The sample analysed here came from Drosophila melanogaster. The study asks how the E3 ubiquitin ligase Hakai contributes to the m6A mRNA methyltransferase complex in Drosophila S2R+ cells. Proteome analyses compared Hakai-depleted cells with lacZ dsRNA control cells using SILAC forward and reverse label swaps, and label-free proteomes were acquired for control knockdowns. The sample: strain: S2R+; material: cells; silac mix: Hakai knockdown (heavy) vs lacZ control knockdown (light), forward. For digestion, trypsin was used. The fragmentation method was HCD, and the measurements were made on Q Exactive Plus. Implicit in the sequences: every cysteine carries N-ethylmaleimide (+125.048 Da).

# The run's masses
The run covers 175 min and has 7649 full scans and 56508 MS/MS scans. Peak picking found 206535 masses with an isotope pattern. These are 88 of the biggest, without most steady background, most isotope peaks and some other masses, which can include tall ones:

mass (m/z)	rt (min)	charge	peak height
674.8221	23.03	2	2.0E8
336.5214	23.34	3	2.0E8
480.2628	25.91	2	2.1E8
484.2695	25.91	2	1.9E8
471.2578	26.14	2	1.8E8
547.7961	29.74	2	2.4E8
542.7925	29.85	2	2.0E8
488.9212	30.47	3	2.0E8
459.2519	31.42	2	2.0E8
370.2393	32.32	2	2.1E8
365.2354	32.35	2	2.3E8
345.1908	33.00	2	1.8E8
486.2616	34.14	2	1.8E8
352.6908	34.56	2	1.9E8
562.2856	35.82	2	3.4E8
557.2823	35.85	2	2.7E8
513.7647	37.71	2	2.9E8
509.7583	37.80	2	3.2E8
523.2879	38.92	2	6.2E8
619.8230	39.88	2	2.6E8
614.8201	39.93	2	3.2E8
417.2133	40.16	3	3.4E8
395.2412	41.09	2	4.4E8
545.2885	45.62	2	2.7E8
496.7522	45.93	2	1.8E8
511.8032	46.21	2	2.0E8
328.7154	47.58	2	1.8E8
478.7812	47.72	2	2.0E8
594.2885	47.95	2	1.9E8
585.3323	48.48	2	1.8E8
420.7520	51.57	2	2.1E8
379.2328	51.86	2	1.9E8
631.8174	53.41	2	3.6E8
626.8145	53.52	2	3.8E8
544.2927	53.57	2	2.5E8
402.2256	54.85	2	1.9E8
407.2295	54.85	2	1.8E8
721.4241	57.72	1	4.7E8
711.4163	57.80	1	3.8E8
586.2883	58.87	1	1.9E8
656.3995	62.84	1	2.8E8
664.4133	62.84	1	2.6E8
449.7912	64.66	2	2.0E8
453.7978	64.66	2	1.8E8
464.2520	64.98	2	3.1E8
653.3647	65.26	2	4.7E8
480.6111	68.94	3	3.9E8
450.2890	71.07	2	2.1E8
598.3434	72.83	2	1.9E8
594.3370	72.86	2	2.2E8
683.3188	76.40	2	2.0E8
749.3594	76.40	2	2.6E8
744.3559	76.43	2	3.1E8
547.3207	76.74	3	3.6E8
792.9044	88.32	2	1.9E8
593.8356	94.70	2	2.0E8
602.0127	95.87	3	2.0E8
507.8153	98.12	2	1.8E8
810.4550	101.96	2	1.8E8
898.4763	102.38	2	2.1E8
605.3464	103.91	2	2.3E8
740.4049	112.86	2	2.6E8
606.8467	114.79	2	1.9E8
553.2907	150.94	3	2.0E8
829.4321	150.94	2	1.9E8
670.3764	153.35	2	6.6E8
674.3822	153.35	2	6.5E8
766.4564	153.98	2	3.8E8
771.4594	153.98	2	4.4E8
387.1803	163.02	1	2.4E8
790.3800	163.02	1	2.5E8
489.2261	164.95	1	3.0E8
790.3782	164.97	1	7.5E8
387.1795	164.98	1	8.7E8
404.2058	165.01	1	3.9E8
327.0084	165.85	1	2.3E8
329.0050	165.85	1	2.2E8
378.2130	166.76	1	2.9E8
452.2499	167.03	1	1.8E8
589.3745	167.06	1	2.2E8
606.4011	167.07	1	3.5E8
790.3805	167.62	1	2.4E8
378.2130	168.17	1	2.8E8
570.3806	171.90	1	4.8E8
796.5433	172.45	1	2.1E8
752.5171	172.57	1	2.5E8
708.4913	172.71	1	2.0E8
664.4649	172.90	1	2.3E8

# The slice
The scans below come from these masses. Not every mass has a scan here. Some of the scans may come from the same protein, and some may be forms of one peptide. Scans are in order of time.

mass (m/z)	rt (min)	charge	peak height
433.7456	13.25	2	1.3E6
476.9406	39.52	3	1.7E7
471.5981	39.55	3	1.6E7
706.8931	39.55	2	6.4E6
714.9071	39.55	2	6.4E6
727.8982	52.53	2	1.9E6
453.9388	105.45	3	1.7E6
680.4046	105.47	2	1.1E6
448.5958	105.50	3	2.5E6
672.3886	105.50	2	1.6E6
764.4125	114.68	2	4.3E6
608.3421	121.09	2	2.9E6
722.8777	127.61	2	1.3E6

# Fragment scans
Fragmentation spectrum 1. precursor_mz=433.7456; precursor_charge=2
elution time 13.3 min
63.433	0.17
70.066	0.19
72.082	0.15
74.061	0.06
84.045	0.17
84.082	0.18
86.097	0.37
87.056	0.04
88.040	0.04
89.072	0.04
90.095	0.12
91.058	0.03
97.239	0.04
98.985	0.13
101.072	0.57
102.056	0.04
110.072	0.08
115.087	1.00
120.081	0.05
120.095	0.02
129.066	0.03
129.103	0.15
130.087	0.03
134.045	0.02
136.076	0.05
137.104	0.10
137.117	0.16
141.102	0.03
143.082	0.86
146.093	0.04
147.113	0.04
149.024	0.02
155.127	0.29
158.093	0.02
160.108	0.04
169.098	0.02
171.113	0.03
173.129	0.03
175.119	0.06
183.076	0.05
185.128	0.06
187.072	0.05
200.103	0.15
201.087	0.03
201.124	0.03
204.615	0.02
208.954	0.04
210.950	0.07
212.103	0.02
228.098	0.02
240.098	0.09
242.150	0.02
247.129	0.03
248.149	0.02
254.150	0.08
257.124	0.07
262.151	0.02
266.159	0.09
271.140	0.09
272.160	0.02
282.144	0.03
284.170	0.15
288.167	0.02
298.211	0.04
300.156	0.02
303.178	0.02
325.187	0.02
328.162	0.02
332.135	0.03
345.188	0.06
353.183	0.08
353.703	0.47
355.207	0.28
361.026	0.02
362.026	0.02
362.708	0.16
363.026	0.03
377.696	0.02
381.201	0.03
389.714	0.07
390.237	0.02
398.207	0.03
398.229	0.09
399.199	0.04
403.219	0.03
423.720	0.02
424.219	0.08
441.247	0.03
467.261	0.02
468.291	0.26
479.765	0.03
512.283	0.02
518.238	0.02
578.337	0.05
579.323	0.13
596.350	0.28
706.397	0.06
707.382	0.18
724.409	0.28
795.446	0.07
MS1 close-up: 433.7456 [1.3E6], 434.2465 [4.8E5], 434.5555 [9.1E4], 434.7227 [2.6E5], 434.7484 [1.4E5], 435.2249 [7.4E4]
Fragment assignments:
m/z 155.127: y(1) +K[Label:13C(6)15N(2)]
m/z 284.170: y(2) +E
m/z 355.207: y(3) +A
m/z 468.291: y(4) +L
m/z 596.350: y(5) +Q
m/z 724.409: y(6) +Q
m/z 362.708: y(6) 2+
m/z 795.446: y(7) +A
m/z 398.229: y(7) 2+
m/z 143.082: b(2) +AA
m/z 271.140: b(3) +Q
m/z 399.199: b(4) +Q
m/z 512.283: b(5) +L
m/z 137.117: y(1)-H2O
m/z 266.159: y(2)-H2O
m/z 578.337: y(5)-H2O
m/z 579.323: y(5)-NH3
m/z 706.397: y(6)-H2O
m/z 707.382: y(6)-NH3
m/z 353.703: y(6)-H2O 2+
m/z 389.714: y(7)-NH3 2+
m/z 115.087: a(2)
m/z 183.076: int(AE-H2O)
m/z 185.128: int(LA)
m/z 200.103: int(AQ)
m/z 201.087: int(AE)
m/z 242.150: int(QL)
m/z 257.124: int(QQ)
m/z 328.162: int(AQQ)
m/z 441.247: int(AQQL)
m/z 84.045: E-H2O immonium
m/z 86.097: L/I immonium
m/z 101.072: Q immonium
m/z 102.056: E immonium
Best match: AAQQLAEK[Label:13C(6)15N(2)]
Match confidence: 99%

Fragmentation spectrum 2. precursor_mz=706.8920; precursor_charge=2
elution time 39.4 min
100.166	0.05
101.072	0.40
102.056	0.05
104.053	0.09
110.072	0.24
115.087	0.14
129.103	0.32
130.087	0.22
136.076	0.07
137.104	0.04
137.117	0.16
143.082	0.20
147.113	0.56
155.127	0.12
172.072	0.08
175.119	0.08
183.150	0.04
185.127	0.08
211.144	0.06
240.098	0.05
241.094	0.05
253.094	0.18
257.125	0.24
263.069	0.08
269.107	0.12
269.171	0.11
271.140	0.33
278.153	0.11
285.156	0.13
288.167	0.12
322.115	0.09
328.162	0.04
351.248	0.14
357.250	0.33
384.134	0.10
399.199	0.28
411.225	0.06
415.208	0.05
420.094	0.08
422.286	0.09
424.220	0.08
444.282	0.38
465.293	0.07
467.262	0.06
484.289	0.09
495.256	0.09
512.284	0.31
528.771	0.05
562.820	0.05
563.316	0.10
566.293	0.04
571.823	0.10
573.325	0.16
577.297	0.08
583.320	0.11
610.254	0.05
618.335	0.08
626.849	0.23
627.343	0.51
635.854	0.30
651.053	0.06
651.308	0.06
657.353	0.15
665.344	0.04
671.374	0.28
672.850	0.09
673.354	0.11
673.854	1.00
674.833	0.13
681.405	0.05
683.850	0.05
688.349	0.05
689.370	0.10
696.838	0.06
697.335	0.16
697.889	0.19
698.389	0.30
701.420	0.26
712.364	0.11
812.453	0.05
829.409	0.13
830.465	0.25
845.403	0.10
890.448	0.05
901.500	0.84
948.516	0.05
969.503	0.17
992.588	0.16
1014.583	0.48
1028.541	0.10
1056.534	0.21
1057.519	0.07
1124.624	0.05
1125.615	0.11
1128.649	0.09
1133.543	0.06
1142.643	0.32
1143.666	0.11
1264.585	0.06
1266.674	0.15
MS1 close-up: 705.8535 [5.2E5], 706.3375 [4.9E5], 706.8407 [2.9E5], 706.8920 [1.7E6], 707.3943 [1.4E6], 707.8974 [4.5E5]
Against scan 1, this peptide measures about 546.29 Da heavier. Shared peaks include scan 1's b(2), b(3), b(4) and b(5). Moved by the same mass: that scan's y(1) to 701.420 (y(6) here), y(2) to 830.465 (y(7) here), y(3) to 901.500 (y(8) here), y(4) to 1014.583 (y(9) here), y(5) to 1142.643 (y(10) here).
Fragment assignments:
m/z 147.113: y(1) +K
m/z 357.250: y(3) +PI
m/z 444.282: y(4) +S
m/z 573.325: y(5) +E
m/z 701.420: y(6) +K
m/z 830.465: y(7) +E
m/z 901.500: y(8) +A
m/z 1014.583: y(9) +L
m/z 1142.643: y(10) +Q
m/z 571.823: y(10) 2+
m/z 635.854: y(11) 2+ +Q
m/z 671.374: y(12) 2+ +A
m/z 143.082: b(2) +AA
m/z 271.140: b(3) +Q
m/z 399.199: b(4) +Q
m/z 512.284: b(5) +L
m/z 583.320: b(6) +A
m/z 712.364: b(7) +E
m/z 969.503: b(9) +KE
m/z 1056.534: b(10) +S
m/z 528.771: b(10) 2+
m/z 577.297: b(11) 2+ +P
m/z 1266.674: b(12) +I
m/z 129.103: y(1)-H2O
m/z 130.087: y(1)-NH3
m/z 812.453: y(7)-H2O
m/z 1124.624: y(10)-H2O
m/z 1125.615: y(10)-NH3
m/z 562.820: y(10)-H2O 2+
m/z 563.316: y(10)-NH3 2+
m/z 626.849: y(11)-H2O 2+
m/z 627.343: y(11)-NH3 2+
m/z 495.256: b(5)-NH3
m/z 566.293: b(6)-NH3
m/z 115.087: a(2)
m/z 484.289: a(5)
m/z 1028.541: a(10)
m/z 697.889: precursor-H2O 2+
m/z 183.150: int(PI-CO)
m/z 185.127: int(LA)
m/z 211.144: int(PI)
m/z 257.125: int(QQ)
m/z 328.162: int(AQQ)
m/z 101.072: Q immonium
m/z 102.056: E immonium
m/z 698.389: precursor-H2O 2+ iso1
Best match: AAQQLAEKESPIK
Match confidence: 99%

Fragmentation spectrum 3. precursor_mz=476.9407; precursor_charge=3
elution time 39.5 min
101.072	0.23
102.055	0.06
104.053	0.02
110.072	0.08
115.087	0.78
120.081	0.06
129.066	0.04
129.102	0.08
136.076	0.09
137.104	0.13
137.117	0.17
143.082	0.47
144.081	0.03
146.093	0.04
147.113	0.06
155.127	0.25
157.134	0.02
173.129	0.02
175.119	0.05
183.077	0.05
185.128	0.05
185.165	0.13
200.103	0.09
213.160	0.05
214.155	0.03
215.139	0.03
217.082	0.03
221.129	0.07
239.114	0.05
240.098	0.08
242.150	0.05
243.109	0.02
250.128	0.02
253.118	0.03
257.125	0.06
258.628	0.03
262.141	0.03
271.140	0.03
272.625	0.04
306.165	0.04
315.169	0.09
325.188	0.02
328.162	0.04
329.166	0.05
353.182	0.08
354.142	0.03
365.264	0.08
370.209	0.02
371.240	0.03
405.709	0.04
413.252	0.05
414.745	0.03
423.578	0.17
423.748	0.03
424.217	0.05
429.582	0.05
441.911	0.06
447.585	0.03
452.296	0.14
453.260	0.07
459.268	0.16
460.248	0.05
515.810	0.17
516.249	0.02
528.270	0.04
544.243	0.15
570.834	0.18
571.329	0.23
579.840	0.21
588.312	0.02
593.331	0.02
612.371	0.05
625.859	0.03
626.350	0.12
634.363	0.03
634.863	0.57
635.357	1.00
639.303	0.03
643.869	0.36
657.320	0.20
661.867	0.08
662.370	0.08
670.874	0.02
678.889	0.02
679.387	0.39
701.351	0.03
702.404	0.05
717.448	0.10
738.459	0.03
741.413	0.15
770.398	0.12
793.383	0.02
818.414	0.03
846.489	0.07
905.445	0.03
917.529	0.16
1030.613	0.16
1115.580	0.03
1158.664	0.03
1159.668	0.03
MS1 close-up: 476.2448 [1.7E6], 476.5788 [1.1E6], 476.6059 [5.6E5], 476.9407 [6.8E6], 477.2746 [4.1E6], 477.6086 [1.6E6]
Relative to scan 2, this peptide measures about 16.03 Da heavier. Shared peaks include scan 2's b(2) and b(3). Moved by the same mass: scan 2's y(6) to 717.448, y(7) to 846.489, y(8) to 917.529, y(9) to 1030.613, y(10) to 1158.664.
Fragment assignments:
m/z 155.127: y(1) +K[Label:13C(6)15N(2)]
m/z 365.264: y(3) +PI
m/z 452.296: y(4) +S
m/z 717.448: y(6) +K[Label:13C(6)15N(2)]E
m/z 846.489: y(7) +E
m/z 423.748: y(7) 2+
m/z 917.529: y(8) +A
m/z 459.268: y(8) 2+
m/z 1030.613: y(9) +L
m/z 515.810: y(9) 2+
m/z 1158.664: y(10) +Q
m/z 579.840: y(10) 2+
m/z 643.869: y(11) 2+ +Q
m/z 429.582: y(11) 3+
m/z 679.387: y(12) 2+ +A
m/z 453.260: y(12) 3+
m/z 143.082: b(2) +AA
m/z 271.140: b(3) +Q
m/z 137.117: y(1)-H2O
m/z 414.745: y(7)-H2O 2+
m/z 570.834: y(10)-H2O 2+
m/z 571.329: y(10)-NH3 2+
m/z 634.863: y(11)-H2O 2+
m/z 635.357: y(11)-NH3 2+
m/z 670.874: y(12)-NH3 2+
m/z 115.087: a(2)
m/z 157.134: int(LA-CO)
m/z 185.128: int(LA)
m/z 200.103: int(AQ)
m/z 214.155: int(QL-CO)
m/z 217.082: int(ES)
m/z 242.150: int(QL)
m/z 257.125: int(QQ)
m/z 328.162: int(AQQ)
m/z 370.209: int(QQL)
m/z 101.072: Q immonium
m/z 102.055: E immonium
m/z 1159.668: y(10) iso1
Best match: AAQQLAEK[Label:13C(6)15N(2)]ESPIK[Label:13C(6)15N(2)]
Match confidence: 99%

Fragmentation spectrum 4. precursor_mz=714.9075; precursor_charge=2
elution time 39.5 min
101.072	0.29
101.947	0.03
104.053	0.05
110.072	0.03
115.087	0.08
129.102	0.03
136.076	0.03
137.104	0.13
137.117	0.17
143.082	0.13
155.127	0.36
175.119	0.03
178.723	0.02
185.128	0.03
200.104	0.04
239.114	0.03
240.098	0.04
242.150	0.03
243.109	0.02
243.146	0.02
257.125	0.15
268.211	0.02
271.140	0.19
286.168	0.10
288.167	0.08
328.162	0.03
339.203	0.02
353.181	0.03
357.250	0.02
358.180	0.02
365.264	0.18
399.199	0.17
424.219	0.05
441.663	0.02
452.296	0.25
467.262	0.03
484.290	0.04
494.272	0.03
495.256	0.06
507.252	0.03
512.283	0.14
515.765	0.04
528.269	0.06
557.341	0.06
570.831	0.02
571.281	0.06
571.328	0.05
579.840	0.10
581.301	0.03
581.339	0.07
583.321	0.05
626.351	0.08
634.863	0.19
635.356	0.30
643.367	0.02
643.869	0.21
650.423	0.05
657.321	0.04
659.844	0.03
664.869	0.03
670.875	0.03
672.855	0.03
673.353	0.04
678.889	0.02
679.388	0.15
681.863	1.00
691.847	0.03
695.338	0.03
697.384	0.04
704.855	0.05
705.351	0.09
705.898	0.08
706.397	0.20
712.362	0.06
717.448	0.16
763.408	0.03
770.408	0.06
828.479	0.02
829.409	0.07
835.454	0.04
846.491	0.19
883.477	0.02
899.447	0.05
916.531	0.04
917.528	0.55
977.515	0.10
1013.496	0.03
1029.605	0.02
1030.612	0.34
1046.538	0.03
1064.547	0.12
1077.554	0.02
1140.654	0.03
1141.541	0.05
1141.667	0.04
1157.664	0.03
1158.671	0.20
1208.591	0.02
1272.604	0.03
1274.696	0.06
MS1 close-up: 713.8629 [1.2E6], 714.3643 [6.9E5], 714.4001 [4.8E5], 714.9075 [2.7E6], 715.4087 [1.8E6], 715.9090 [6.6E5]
Same neutral mass as scan 3, in a different charge state and at about the same time. The peaks in common include scan 3's y(6), y(7), y(8), y(9), y(10), y(10) 2+, y(11) 2+ and y(12) 2+.
Fragment assignments:
m/z 155.127: y(1) +K[Label:13C(6)15N(2)]
m/z 268.211: y(2) +I
m/z 365.264: y(3) +P
m/z 452.296: y(4) +S
m/z 581.339: y(5) +E
m/z 717.448: y(6) +K[Label:13C(6)15N(2)]
m/z 846.491: y(7) +E
m/z 917.528: y(8) +A
m/z 1030.612: y(9) +L
m/z 1158.671: y(10) +Q
m/z 579.840: y(10) 2+
m/z 643.869: y(11) 2+ +Q
m/z 679.388: y(12) 2+ +A
m/z 143.082: b(2) +AA
m/z 271.140: b(3) +Q
m/z 399.199: b(4) +Q
m/z 512.283: b(5) +L
m/z 583.321: b(6) +A
m/z 712.362: b(7) +E
m/z 977.515: b(9) +K[Label:13C(6)15N(2)]E
m/z 1064.547: b(10) +S
m/z 581.301: b(11) 2+ +P
m/z 137.117: y(1)-H2O
m/z 828.479: y(7)-H2O
m/z 1140.654: y(10)-H2O
m/z 570.831: y(10)-H2O 2+
m/z 571.328: y(10)-NH3 2+
m/z 634.863: y(11)-H2O 2+
m/z 635.356: y(11)-NH3 2+
m/z 670.875: y(12)-NH3 2+
m/z 494.272: b(5)-H2O
m/z 495.256: b(5)-NH3
m/z 695.338: b(7)-NH3
m/z 1046.538: b(10)-H2O
m/z 115.087: a(2)
m/z 243.146: a(3)
m/z 484.290: a(5)
m/z 705.898: precursor-H2O 2+
m/z 706.397: precursor-NH3 2+
m/z 185.128: int(LA)
m/z 200.104: int(AQ)
m/z 242.150: int(QL)
m/z 257.125: int(QQ)
m/z 328.162: int(AQQ)
m/z 101.072: Q immonium
m/z 1141.667: y(10)-H2O iso1
Best match: AAQQLAEK[Label:13C(6)15N(2)]ESPIK[Label:13C(6)15N(2)]
Match confidence: 99%

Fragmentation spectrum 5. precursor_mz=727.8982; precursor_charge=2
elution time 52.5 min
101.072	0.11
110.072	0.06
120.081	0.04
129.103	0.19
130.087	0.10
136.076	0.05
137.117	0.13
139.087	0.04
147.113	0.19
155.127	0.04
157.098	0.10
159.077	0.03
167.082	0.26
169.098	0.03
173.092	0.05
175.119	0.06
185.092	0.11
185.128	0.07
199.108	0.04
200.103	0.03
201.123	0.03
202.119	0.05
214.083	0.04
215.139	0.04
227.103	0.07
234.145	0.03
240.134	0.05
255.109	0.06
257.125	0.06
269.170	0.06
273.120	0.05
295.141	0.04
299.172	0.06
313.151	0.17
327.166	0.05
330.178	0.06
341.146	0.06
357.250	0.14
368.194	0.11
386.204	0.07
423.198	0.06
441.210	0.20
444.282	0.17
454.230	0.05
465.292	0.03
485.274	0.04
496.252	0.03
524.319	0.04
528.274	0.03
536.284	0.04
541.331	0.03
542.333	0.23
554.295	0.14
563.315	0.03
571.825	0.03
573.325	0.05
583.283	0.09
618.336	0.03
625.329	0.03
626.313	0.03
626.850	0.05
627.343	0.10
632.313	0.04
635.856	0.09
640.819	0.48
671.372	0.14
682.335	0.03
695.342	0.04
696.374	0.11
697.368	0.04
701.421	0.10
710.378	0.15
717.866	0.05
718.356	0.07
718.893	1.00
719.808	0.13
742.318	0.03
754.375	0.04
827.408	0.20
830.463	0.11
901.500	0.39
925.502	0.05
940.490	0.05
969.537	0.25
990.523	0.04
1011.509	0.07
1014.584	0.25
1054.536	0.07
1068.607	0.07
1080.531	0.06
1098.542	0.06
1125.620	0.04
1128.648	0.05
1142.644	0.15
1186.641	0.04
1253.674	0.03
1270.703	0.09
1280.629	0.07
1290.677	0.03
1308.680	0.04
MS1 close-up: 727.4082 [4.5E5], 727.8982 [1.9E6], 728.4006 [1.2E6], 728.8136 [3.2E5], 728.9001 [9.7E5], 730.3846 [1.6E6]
Compared with scan 2, this peptide measures about 42.01 Da heavier. Shared peaks include that scan's y(6), y(7), y(8), y(9), y(10), y(10) 2+, y(11) 2+ and y(12) 2+. Moved by the same mass: that scan's b(2) to 185.092, b(3) to 313.151, b(4) to 441.210, b(5) to 554.295, b(6) to 625.329.
Fragment assignments:
m/z 147.113: y(1) +K
m/z 357.250: y(3) +PI
m/z 444.282: y(4) +S
m/z 573.325: y(5) +E
m/z 701.421: y(6) +K
m/z 830.463: y(7) +E
m/z 901.500: y(8) +A
m/z 1014.584: y(9) +L
m/z 1142.644: y(10) +Q
m/z 571.825: y(10) 2+
m/z 1270.703: y(11) +Q
m/z 635.856: y(11) 2+
m/z 671.372: y(12) 2+ +A
m/z 185.092: b(2) +[Acetyl]-AA
m/z 313.151: b(3) +Q
m/z 441.210: b(4) +Q
m/z 554.295: b(5) +L
m/z 625.329: b(6) +A
m/z 754.375: b(7) +E
m/z 1011.509: b(9) +KE
m/z 1098.542: b(10) +S
m/z 1308.680: b(12) +PI
m/z 129.103: y(1)-H2O
m/z 130.087: y(1)-NH3
m/z 1125.620: y(10)-NH3
m/z 563.315: y(10)-NH3 2+
m/z 1253.674: y(11)-NH3
m/z 626.850: y(11)-H2O 2+
m/z 627.343: y(11)-NH3 2+
m/z 167.082: b(2)-H2O
m/z 295.141: b(3)-H2O
m/z 423.198: b(4)-H2O
m/z 536.284: b(5)-H2O
m/z 1080.531: b(10)-H2O
m/z 1290.677: b(12)-H2O
m/z 157.098: a(2)
m/z 718.893: precursor-H2O 2+
m/z 185.128: int(LA)
m/z 200.103: int(AQ)
m/z 257.125: int(QQ)
m/z 101.072: Q immonium
Best match: [Acetyl]-AAQQLAEKESPIK
Match confidence: 65%
Other candidates: none of these (prob. 35%)

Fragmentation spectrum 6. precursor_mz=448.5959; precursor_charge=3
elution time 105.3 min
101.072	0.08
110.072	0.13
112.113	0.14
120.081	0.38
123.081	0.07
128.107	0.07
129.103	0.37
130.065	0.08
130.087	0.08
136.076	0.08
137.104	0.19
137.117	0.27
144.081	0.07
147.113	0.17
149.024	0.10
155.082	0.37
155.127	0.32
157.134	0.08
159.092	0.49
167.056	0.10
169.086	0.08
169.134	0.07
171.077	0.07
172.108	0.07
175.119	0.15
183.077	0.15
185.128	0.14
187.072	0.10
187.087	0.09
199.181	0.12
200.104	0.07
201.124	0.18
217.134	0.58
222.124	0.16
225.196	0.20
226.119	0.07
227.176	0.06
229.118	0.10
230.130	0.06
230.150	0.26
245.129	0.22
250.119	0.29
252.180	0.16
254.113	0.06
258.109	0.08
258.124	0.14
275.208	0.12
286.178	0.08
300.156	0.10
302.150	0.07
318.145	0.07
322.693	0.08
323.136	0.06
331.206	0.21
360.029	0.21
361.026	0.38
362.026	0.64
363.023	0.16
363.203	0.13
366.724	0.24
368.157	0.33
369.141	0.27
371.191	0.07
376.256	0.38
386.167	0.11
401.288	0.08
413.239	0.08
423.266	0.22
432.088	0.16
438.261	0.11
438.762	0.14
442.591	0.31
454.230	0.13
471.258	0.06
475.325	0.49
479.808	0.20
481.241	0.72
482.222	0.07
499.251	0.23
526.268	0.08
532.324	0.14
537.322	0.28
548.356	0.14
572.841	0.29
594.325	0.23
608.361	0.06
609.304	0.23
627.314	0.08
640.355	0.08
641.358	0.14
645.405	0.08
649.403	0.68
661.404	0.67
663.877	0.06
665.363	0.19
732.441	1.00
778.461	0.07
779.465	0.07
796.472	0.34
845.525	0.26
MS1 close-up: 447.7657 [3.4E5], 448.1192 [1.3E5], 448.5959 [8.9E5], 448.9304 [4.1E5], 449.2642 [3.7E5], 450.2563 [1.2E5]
Fragment assignments:
m/z 147.113: y(1) +K
m/z 275.208: y(2) +K
m/z 376.256: y(3) +T
m/z 475.325: y(4) +V
m/z 661.404: y(5) +W
m/z 331.206: y(5) 2+
m/z 732.441: y(6) +A
m/z 366.724: y(6) 2+
m/z 845.525: y(7) +I
m/z 423.266: y(7) 2+
m/z 479.808: y(8) 2+ +I
m/z 537.322: y(9) 2+ +D
m/z 572.841: y(10) 2+ +A
m/z 608.361: y(11) 2+ +A
m/z 200.104: b(2) +QA
m/z 386.167: b(4) +AD
m/z 499.251: b(5) +I
m/z 129.103: y(1)-H2O
m/z 130.087: y(1)-NH3
m/z 322.693: y(5)-NH3 2+
m/z 183.077: b(2)-NH3
m/z 254.113: b(3)-NH3
m/z 368.157: b(4)-H2O
m/z 369.141: b(4)-NH3
m/z 481.241: b(5)-H2O
m/z 482.222: b(5)-NH3
m/z 594.325: b(6)-H2O
m/z 665.363: b(7)-H2O
m/z 101.072: a(1)
m/z 172.108: a(2)
m/z 471.258: a(5)
m/z 442.591: precursor-H2O 3+
m/z 157.134: int(IA-CO)
m/z 185.128: int(IA)
m/z 187.072: int(AD)
m/z 199.181: int(II-CO)
m/z 201.124: int(VT)
m/z 227.176: int(II)
m/z 229.118: int(DI)
m/z 230.130: int(AW-CO)
m/z 230.150: int(TK)
m/z 258.109: int(AAD)
m/z 258.124: int(AW)
m/z 300.156: int(ADI)
m/z 371.191: int(AADI)
m/z 413.239: int(ADII)
m/z 159.092: W immonium
Best match: QAADIIAWVTKK
Match confidence: 99%

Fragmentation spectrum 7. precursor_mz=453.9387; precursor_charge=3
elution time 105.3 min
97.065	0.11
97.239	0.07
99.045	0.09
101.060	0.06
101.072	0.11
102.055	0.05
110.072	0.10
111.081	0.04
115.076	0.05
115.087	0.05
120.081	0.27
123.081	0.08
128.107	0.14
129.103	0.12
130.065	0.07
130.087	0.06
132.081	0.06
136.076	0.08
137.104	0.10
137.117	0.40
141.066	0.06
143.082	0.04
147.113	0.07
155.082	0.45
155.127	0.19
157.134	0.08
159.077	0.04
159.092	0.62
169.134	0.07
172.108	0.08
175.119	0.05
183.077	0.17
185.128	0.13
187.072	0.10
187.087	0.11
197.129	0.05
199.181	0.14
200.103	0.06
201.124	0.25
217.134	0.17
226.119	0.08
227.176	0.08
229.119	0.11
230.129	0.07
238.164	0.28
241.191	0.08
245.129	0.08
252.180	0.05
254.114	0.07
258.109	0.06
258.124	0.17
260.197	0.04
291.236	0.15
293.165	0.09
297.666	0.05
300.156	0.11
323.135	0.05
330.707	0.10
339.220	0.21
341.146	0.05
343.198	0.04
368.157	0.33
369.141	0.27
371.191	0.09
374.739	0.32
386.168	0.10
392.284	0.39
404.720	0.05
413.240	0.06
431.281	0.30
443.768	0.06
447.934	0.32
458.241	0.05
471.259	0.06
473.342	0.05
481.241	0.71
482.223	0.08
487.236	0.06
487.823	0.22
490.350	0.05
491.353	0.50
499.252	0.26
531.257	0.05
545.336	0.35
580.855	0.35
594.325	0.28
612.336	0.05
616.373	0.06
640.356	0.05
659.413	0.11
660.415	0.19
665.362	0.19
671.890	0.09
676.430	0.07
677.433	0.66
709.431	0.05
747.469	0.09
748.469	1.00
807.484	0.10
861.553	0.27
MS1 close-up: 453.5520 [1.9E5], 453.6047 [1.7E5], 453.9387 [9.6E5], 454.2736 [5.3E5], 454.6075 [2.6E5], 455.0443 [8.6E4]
Against scan 6, this peptide measures about 16.03 Da heavier. Shared peaks include scan 6's b(2), b(4) and b(5). Shifted by that mass, divided by the ion's charge: that scan's y(2) to 291.236, y(3) to 392.284, y(4) to 491.353, y(5) to 677.433, y(5) 2+ to 339.220.
Fragment assignments:
m/z 155.127: y(1) +K[Label:13C(6)15N(2)]
m/z 291.236: y(2) +K[Label:13C(6)15N(2)]
m/z 392.284: y(3) +T
m/z 491.353: y(4) +V
m/z 677.433: y(5) +W
m/z 339.220: y(5) 2+
m/z 748.469: y(6) +A
m/z 374.739: y(6) 2+
m/z 861.553: y(7) +I
m/z 431.281: y(7) 2+
m/z 487.823: y(8) 2+ +I
m/z 545.336: y(9) 2+ +D
m/z 580.855: y(10) 2+ +A
m/z 616.373: y(11) 2+ +A
m/z 200.103: b(2) +QA
m/z 386.168: b(4) +AD
m/z 499.252: b(5) +I
m/z 612.336: b(6) +I
m/z 137.117: y(1)-H2O
m/z 473.342: y(4)-H2O
m/z 330.707: y(5)-NH3 2+
m/z 183.077: b(2)-NH3
m/z 254.114: b(3)-NH3
m/z 368.157: b(4)-H2O
m/z 369.141: b(4)-NH3
m/z 481.241: b(5)-H2O
m/z 482.223: b(5)-NH3
m/z 594.325: b(6)-H2O
m/z 665.362: b(7)-H2O
m/z 101.072: a(1)
m/z 172.108: a(2)
m/z 471.259: a(5)
m/z 447.934: precursor-H2O 3+
m/z 115.087: int(AA-CO)
m/z 143.082: int(AA)
m/z 157.134: int(IA-CO)
m/z 159.077: int(AD-CO)
m/z 185.128: int(IA)
m/z 187.072: int(AD)
m/z 199.181: int(II-CO)
m/z 201.124: int(VT)
m/z 227.176: int(II)
m/z 229.119: int(DI)
m/z 230.129: int(AW-CO)
m/z 238.164: int(TK[Label:13C(6)15N(2)])
m/z 258.109: int(AAD)
m/z 258.124: int(AW)
m/z 300.156: int(ADI)
m/z 371.191: int(AADI)
m/z 413.240: int(ADII)
m/z 458.241: int(AWVT)
m/z 159.092: W immonium
Best match: QAADIIAWVTK[Label:13C(6)15N(2)]K[Label:13C(6)15N(2)]
Match confidence: 99%

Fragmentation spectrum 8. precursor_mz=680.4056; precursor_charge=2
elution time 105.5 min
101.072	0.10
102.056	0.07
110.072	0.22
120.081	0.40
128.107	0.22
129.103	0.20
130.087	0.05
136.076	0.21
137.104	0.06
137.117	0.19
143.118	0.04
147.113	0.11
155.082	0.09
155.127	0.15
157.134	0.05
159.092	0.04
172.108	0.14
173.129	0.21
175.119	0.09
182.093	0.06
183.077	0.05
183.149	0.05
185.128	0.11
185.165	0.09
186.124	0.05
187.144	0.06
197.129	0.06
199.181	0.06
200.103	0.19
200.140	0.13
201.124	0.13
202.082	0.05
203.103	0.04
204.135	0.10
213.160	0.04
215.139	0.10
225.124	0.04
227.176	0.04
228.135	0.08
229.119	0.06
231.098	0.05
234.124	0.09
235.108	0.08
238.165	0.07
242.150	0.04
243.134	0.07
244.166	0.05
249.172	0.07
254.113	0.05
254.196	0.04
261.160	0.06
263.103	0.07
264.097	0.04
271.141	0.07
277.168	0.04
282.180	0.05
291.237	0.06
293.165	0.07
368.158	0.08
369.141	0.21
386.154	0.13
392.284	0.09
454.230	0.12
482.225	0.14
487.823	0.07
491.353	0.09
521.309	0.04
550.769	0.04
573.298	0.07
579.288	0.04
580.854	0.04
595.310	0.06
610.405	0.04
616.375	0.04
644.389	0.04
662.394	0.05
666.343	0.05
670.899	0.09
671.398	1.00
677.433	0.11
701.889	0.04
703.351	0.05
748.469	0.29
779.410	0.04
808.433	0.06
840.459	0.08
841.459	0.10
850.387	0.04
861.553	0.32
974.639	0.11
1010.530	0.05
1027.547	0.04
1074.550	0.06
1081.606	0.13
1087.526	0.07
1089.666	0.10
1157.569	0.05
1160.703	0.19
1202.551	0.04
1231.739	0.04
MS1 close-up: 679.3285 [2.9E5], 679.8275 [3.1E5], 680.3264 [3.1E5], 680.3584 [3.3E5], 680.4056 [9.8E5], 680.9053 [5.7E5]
Same neutral mass as scan 7, in a different charge state and at about the same time. The peaks in common include that scan's y(3), y(4), y(5), y(6), y(7), y(8) 2+, y(10) 2+ and y(11) 2+.
Fragment assignments:
m/z 155.127: y(1) +K[Label:13C(6)15N(2)]
m/z 291.237: y(2) +K[Label:13C(6)15N(2)]
m/z 392.284: y(3) +T
m/z 491.353: y(4) +V
m/z 677.433: y(5) +W
m/z 748.469: y(6) +A
m/z 861.553: y(7) +I
m/z 974.639: y(8) +I
m/z 487.823: y(8) 2+
m/z 1089.666: y(9) +D
m/z 1160.703: y(10) +A
m/z 580.854: y(10) 2+
m/z 1231.739: y(11) +A
m/z 616.375: y(11) 2+
m/z 200.103: b(2) +QA
m/z 271.141: b(3) +A
m/z 137.117: y(1)-H2O
m/z 182.093: b(2)-H2O
m/z 183.077: b(2)-NH3
m/z 254.113: b(3)-NH3
m/z 368.158: b(4)-H2O
m/z 369.141: b(4)-NH3
m/z 482.225: b(5)-NH3
m/z 595.310: b(6)-NH3
m/z 666.343: b(7)-NH3
m/z 101.072: a(1)
m/z 172.108: a(2)
m/z 671.398: precursor-H2O 2+
m/z 159.092: W immonium
Best match: QAADIIAWVTK[Label:13C(6)15N(2)]K[Label:13C(6)15N(2)]
Match confidence: 99%

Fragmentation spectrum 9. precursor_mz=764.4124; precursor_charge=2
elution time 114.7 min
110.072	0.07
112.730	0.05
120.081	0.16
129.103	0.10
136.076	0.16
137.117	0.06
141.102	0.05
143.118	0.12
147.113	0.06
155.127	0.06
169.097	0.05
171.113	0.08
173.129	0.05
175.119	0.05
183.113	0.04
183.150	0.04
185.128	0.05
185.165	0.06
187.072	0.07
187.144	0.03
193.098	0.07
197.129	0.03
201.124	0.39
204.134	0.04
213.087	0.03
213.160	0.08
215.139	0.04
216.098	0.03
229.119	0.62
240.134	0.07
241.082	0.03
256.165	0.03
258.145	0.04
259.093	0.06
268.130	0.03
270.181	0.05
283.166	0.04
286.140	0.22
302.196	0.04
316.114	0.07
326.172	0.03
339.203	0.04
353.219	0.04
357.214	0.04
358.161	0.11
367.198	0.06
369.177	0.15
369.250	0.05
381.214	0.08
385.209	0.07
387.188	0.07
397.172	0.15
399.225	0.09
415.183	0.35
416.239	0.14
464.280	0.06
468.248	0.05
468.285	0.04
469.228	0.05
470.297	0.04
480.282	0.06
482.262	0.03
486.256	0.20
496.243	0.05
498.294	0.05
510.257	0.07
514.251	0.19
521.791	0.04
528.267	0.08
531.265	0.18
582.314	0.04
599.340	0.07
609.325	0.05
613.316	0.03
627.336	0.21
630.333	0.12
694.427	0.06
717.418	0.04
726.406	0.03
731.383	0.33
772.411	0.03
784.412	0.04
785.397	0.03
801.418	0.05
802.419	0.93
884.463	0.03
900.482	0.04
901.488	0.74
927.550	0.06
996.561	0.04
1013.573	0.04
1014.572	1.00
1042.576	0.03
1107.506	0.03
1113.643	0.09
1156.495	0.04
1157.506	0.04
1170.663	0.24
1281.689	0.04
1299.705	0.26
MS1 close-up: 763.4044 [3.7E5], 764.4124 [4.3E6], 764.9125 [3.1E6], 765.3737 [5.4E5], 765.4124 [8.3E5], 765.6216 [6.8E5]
Fragment assignments:
m/z 155.127: y(1) +K[Label:13C(6)15N(2)]
m/z 302.196: y(2) +F
m/z 416.239: y(3) +N
m/z 531.265: y(4) +D
m/z 630.333: y(5) +V
m/z 731.383: y(6) +T
m/z 802.419: y(7) +A
m/z 901.488: y(8) +V
m/z 1014.572: y(9) +L
m/z 1113.643: y(10) +V
m/z 1170.663: y(11) +G
m/z 1299.705: y(12) +E
m/z 229.119: b(2) +VE
m/z 358.161: b(3) +E
m/z 415.183: b(4) +G
m/z 514.251: b(5) +V
m/z 627.336: b(6) +L
m/z 726.406: b(7) +V
m/z 137.117: y(1)-H2O
m/z 784.412: y(7)-H2O
m/z 785.397: y(7)-NH3
m/z 884.463: y(8)-NH3
m/z 996.561: y(9)-H2O
m/z 1281.689: y(12)-H2O
m/z 397.172: b(4)-H2O
m/z 496.243: b(5)-H2O
m/z 609.325: b(6)-H2O
m/z 201.124: a(2)
m/z 387.188: a(4)
m/z 486.256: a(5)
m/z 599.340: a(6)
m/z 143.118: int(VA-CO)
m/z 171.113: int(VA)
m/z 185.165: int(VL-CO)
m/z 187.072: int(EG)
m/z 213.160: int(VL)
m/z 241.082: int(EE-H2O)
m/z 259.093: int(EE)
m/z 268.130: int(EGV-H2O)
m/z 270.181: int(GVL)
m/z 286.140: int(EGV)
m/z 316.114: int(EEG)
m/z 369.250: int(GVLV)
m/z 399.225: int(EGVL)
m/z 120.081: F immonium
Best match: VEEGVLVATVDNFK[Label:13C(6)15N(2)]
Match confidence: 99%

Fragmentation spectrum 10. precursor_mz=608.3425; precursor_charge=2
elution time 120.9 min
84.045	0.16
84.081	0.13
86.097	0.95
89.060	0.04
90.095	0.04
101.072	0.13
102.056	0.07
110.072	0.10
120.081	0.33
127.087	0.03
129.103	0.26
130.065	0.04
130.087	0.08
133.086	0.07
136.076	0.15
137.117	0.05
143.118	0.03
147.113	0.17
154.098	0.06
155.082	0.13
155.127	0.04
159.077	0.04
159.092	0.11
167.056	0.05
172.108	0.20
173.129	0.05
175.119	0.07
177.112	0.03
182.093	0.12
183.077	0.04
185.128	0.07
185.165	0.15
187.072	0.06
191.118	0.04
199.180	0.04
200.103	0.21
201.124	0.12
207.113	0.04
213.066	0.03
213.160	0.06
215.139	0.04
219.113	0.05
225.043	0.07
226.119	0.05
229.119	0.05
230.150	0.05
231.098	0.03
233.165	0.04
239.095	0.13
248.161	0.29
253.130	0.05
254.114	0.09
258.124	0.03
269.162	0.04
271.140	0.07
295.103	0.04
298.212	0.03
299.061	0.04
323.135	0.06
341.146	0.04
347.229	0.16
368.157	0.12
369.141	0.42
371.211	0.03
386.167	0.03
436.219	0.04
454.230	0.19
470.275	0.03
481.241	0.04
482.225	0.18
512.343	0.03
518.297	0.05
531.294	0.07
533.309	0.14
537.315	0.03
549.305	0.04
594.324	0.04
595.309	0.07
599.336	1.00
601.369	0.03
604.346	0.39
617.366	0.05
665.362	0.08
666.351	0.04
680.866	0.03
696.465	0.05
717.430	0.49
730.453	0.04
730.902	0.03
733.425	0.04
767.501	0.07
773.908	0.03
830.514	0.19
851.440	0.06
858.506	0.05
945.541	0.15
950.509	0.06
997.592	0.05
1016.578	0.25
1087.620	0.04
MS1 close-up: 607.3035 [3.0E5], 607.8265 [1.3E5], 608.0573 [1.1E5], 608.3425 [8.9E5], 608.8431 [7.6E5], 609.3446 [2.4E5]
Against scan 6, this peptide measures about 128.10 Da lighter. Shared peaks include scan 6's b(2), b(4) and y(1). Shifted by that mass: that scan's y(3) to 248.161 (y(2) here), y(4) to 347.229 (y(3) here), y(5) to 533.309 (y(4) here), y(6) to 604.346 (y(5) here), y(7) to 717.430 (y(6) here).
Fragment assignments:
m/z 147.113: y(1) +K
m/z 248.161: y(2) +T
m/z 347.229: y(3) +V
m/z 533.309: y(4) +W
m/z 604.346: y(5) +A
m/z 717.430: y(6) +I
m/z 830.514: y(7) +I
m/z 945.541: y(8) +D
m/z 1016.578: y(9) +A
m/z 1087.620: y(10) +A
m/z 200.103: b(2) +QA
m/z 271.140: b(3) +A
m/z 386.167: b(4) +D
m/z 129.103: y(1)-H2O
m/z 130.087: y(1)-NH3
m/z 230.150: y(2)-H2O
m/z 182.093: b(2)-H2O
m/z 183.077: b(2)-NH3
m/z 253.130: b(3)-H2O
m/z 254.114: b(3)-NH3
m/z 368.157: b(4)-H2O
m/z 369.141: b(4)-NH3
m/z 481.241: b(5)-H2O
m/z 482.225: b(5)-NH3
m/z 594.324: b(6)-H2O
m/z 595.309: b(6)-NH3
m/z 665.362: b(7)-H2O
m/z 666.351: b(7)-NH3
m/z 851.440: b(8)-H2O
m/z 950.509: b(9)-H2O
m/z 101.072: a(1)
m/z 172.108: a(2)
m/z 599.336: precursor-H2O 2+
m/z 159.077: int(AD-CO)
m/z 173.129: int(VT-CO)
m/z 185.128: int(IA)
m/z 187.072: int(AD)
m/z 201.124: int(VT)
m/z 229.119: int(DI)
m/z 258.124: int(AW)
m/z 298.212: int(IIA)
m/z 371.211: int(IAW)
m/z 470.275: int(IAWV)
m/z 84.045: Q-NH3 immonium
m/z 84.081: K-NH3 immonium
m/z 86.097: L/I immonium
m/z 159.092: W immonium
Best match: QAADIIAWVTK
Match confidence: 99%

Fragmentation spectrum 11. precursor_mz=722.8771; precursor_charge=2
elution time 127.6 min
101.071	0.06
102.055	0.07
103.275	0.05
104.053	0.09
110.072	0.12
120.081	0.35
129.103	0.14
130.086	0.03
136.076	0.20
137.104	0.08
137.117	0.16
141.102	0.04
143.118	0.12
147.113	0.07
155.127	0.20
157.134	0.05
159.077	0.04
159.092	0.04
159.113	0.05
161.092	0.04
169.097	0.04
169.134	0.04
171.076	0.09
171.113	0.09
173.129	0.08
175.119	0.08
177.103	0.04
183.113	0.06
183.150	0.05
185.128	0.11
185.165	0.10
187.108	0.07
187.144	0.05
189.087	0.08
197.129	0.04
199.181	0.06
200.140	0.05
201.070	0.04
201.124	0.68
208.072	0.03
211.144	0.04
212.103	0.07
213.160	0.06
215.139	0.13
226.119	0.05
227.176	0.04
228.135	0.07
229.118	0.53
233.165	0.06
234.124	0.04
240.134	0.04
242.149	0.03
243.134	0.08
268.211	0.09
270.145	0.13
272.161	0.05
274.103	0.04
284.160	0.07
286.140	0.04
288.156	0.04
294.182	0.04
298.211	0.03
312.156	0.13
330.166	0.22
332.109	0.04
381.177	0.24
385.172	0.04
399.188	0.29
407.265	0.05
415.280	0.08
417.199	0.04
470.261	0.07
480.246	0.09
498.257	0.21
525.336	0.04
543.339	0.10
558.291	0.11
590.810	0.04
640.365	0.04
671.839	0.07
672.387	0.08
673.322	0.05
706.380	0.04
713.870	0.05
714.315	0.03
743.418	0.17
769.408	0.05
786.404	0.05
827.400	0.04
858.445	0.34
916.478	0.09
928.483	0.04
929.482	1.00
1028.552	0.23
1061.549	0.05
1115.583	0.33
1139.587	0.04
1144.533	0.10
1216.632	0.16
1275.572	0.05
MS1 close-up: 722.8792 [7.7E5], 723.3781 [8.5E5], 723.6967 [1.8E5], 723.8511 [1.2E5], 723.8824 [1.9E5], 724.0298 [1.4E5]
Fragment assignments:
m/z 155.127: y(1) +K[Label:13C(6)15N(2)]
m/z 268.211: y(2) +L
m/z 415.280: y(3) +F
m/z 543.339: y(4) +Q
m/z 672.387: y(5) +E
m/z 743.418: y(6) +A
m/z 858.445: y(7) +D
m/z 929.482: y(8) +A
m/z 1028.552: y(9) +V
m/z 1115.583: y(10) +S
m/z 558.291: y(10) 2+
m/z 1216.632: y(11) +T
m/z 229.118: b(2) +DL
m/z 330.166: b(3) +T
m/z 417.199: b(4) +S
m/z 137.117: y(1)-H2O
m/z 312.156: b(3)-H2O
m/z 399.188: b(4)-H2O
m/z 498.257: b(5)-H2O
m/z 201.124: a(2)
m/z 713.870: precursor-H2O 2+
m/z 143.118: int(VA-CO)
m/z 159.113: int(SV-CO)
m/z 161.092: int(TS-CO)
m/z 169.097: int(SV-H2O)
m/z 171.076: int(TS-H2O)
m/z 171.113: int(VA)
m/z 187.108: int(SV)
m/z 187.144: int(LT-CO)
m/z 189.087: int(TS)
m/z 197.129: int(LT-H2O)
m/z 215.139: int(LT)
m/z 270.145: int(TSV-H2O)
m/z 286.140: int(VAD)
m/z 288.156: int(TSV)
m/z 101.071: Q immonium
m/z 102.055: E immonium
m/z 120.081: F immonium
Best match: DLTSVADAEQFLK[Label:13C(6)15N(2)]
Match confidence: 99%

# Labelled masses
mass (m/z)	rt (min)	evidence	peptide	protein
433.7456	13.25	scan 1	AAQQLAEK[Label:13C(6)15N(2)]	Pdi
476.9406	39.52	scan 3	AAQQLAEK[Label:13C(6)15N(2)]ESPIK[Label:13C(6)15N(2)]	Pdi
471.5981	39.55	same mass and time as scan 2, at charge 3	AAQQLAEKESPIK	Pdi
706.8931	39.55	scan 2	AAQQLAEKESPIK	Pdi
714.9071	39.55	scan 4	AAQQLAEK[Label:13C(6)15N(2)]ESPIK[Label:13C(6)15N(2)]	Pdi
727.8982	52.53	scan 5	[Acetyl]-AAQQLAEKESPIK (uncertain)	Pdi, if the peptide is right
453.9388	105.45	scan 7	QAADIIAWVTK[Label:13C(6)15N(2)]K[Label:13C(6)15N(2)]	Pdi
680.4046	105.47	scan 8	QAADIIAWVTK[Label:13C(6)15N(2)]K[Label:13C(6)15N(2)]	Pdi
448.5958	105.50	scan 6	QAADIIAWVTKK	Pdi
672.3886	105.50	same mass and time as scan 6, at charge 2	QAADIIAWVTKK	Pdi
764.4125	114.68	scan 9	VEEGVLVATVDNFK[Label:13C(6)15N(2)]	Pdi
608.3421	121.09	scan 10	QAADIIAWVTK	Pdi
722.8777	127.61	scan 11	DLTSVADAEQFLK[Label:13C(6)15N(2)]	Pdi

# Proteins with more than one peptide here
- Scans 1, 2, 3, 4, 6, 7, 8, 9, 10 and 11: 6 peptides of Protein disulfide-isomerase (Pdi, P54399). These scans cover residues 25-38, 69-81, 121-132 and 139-151 of its 496 residues. Scan 5 may belong here too.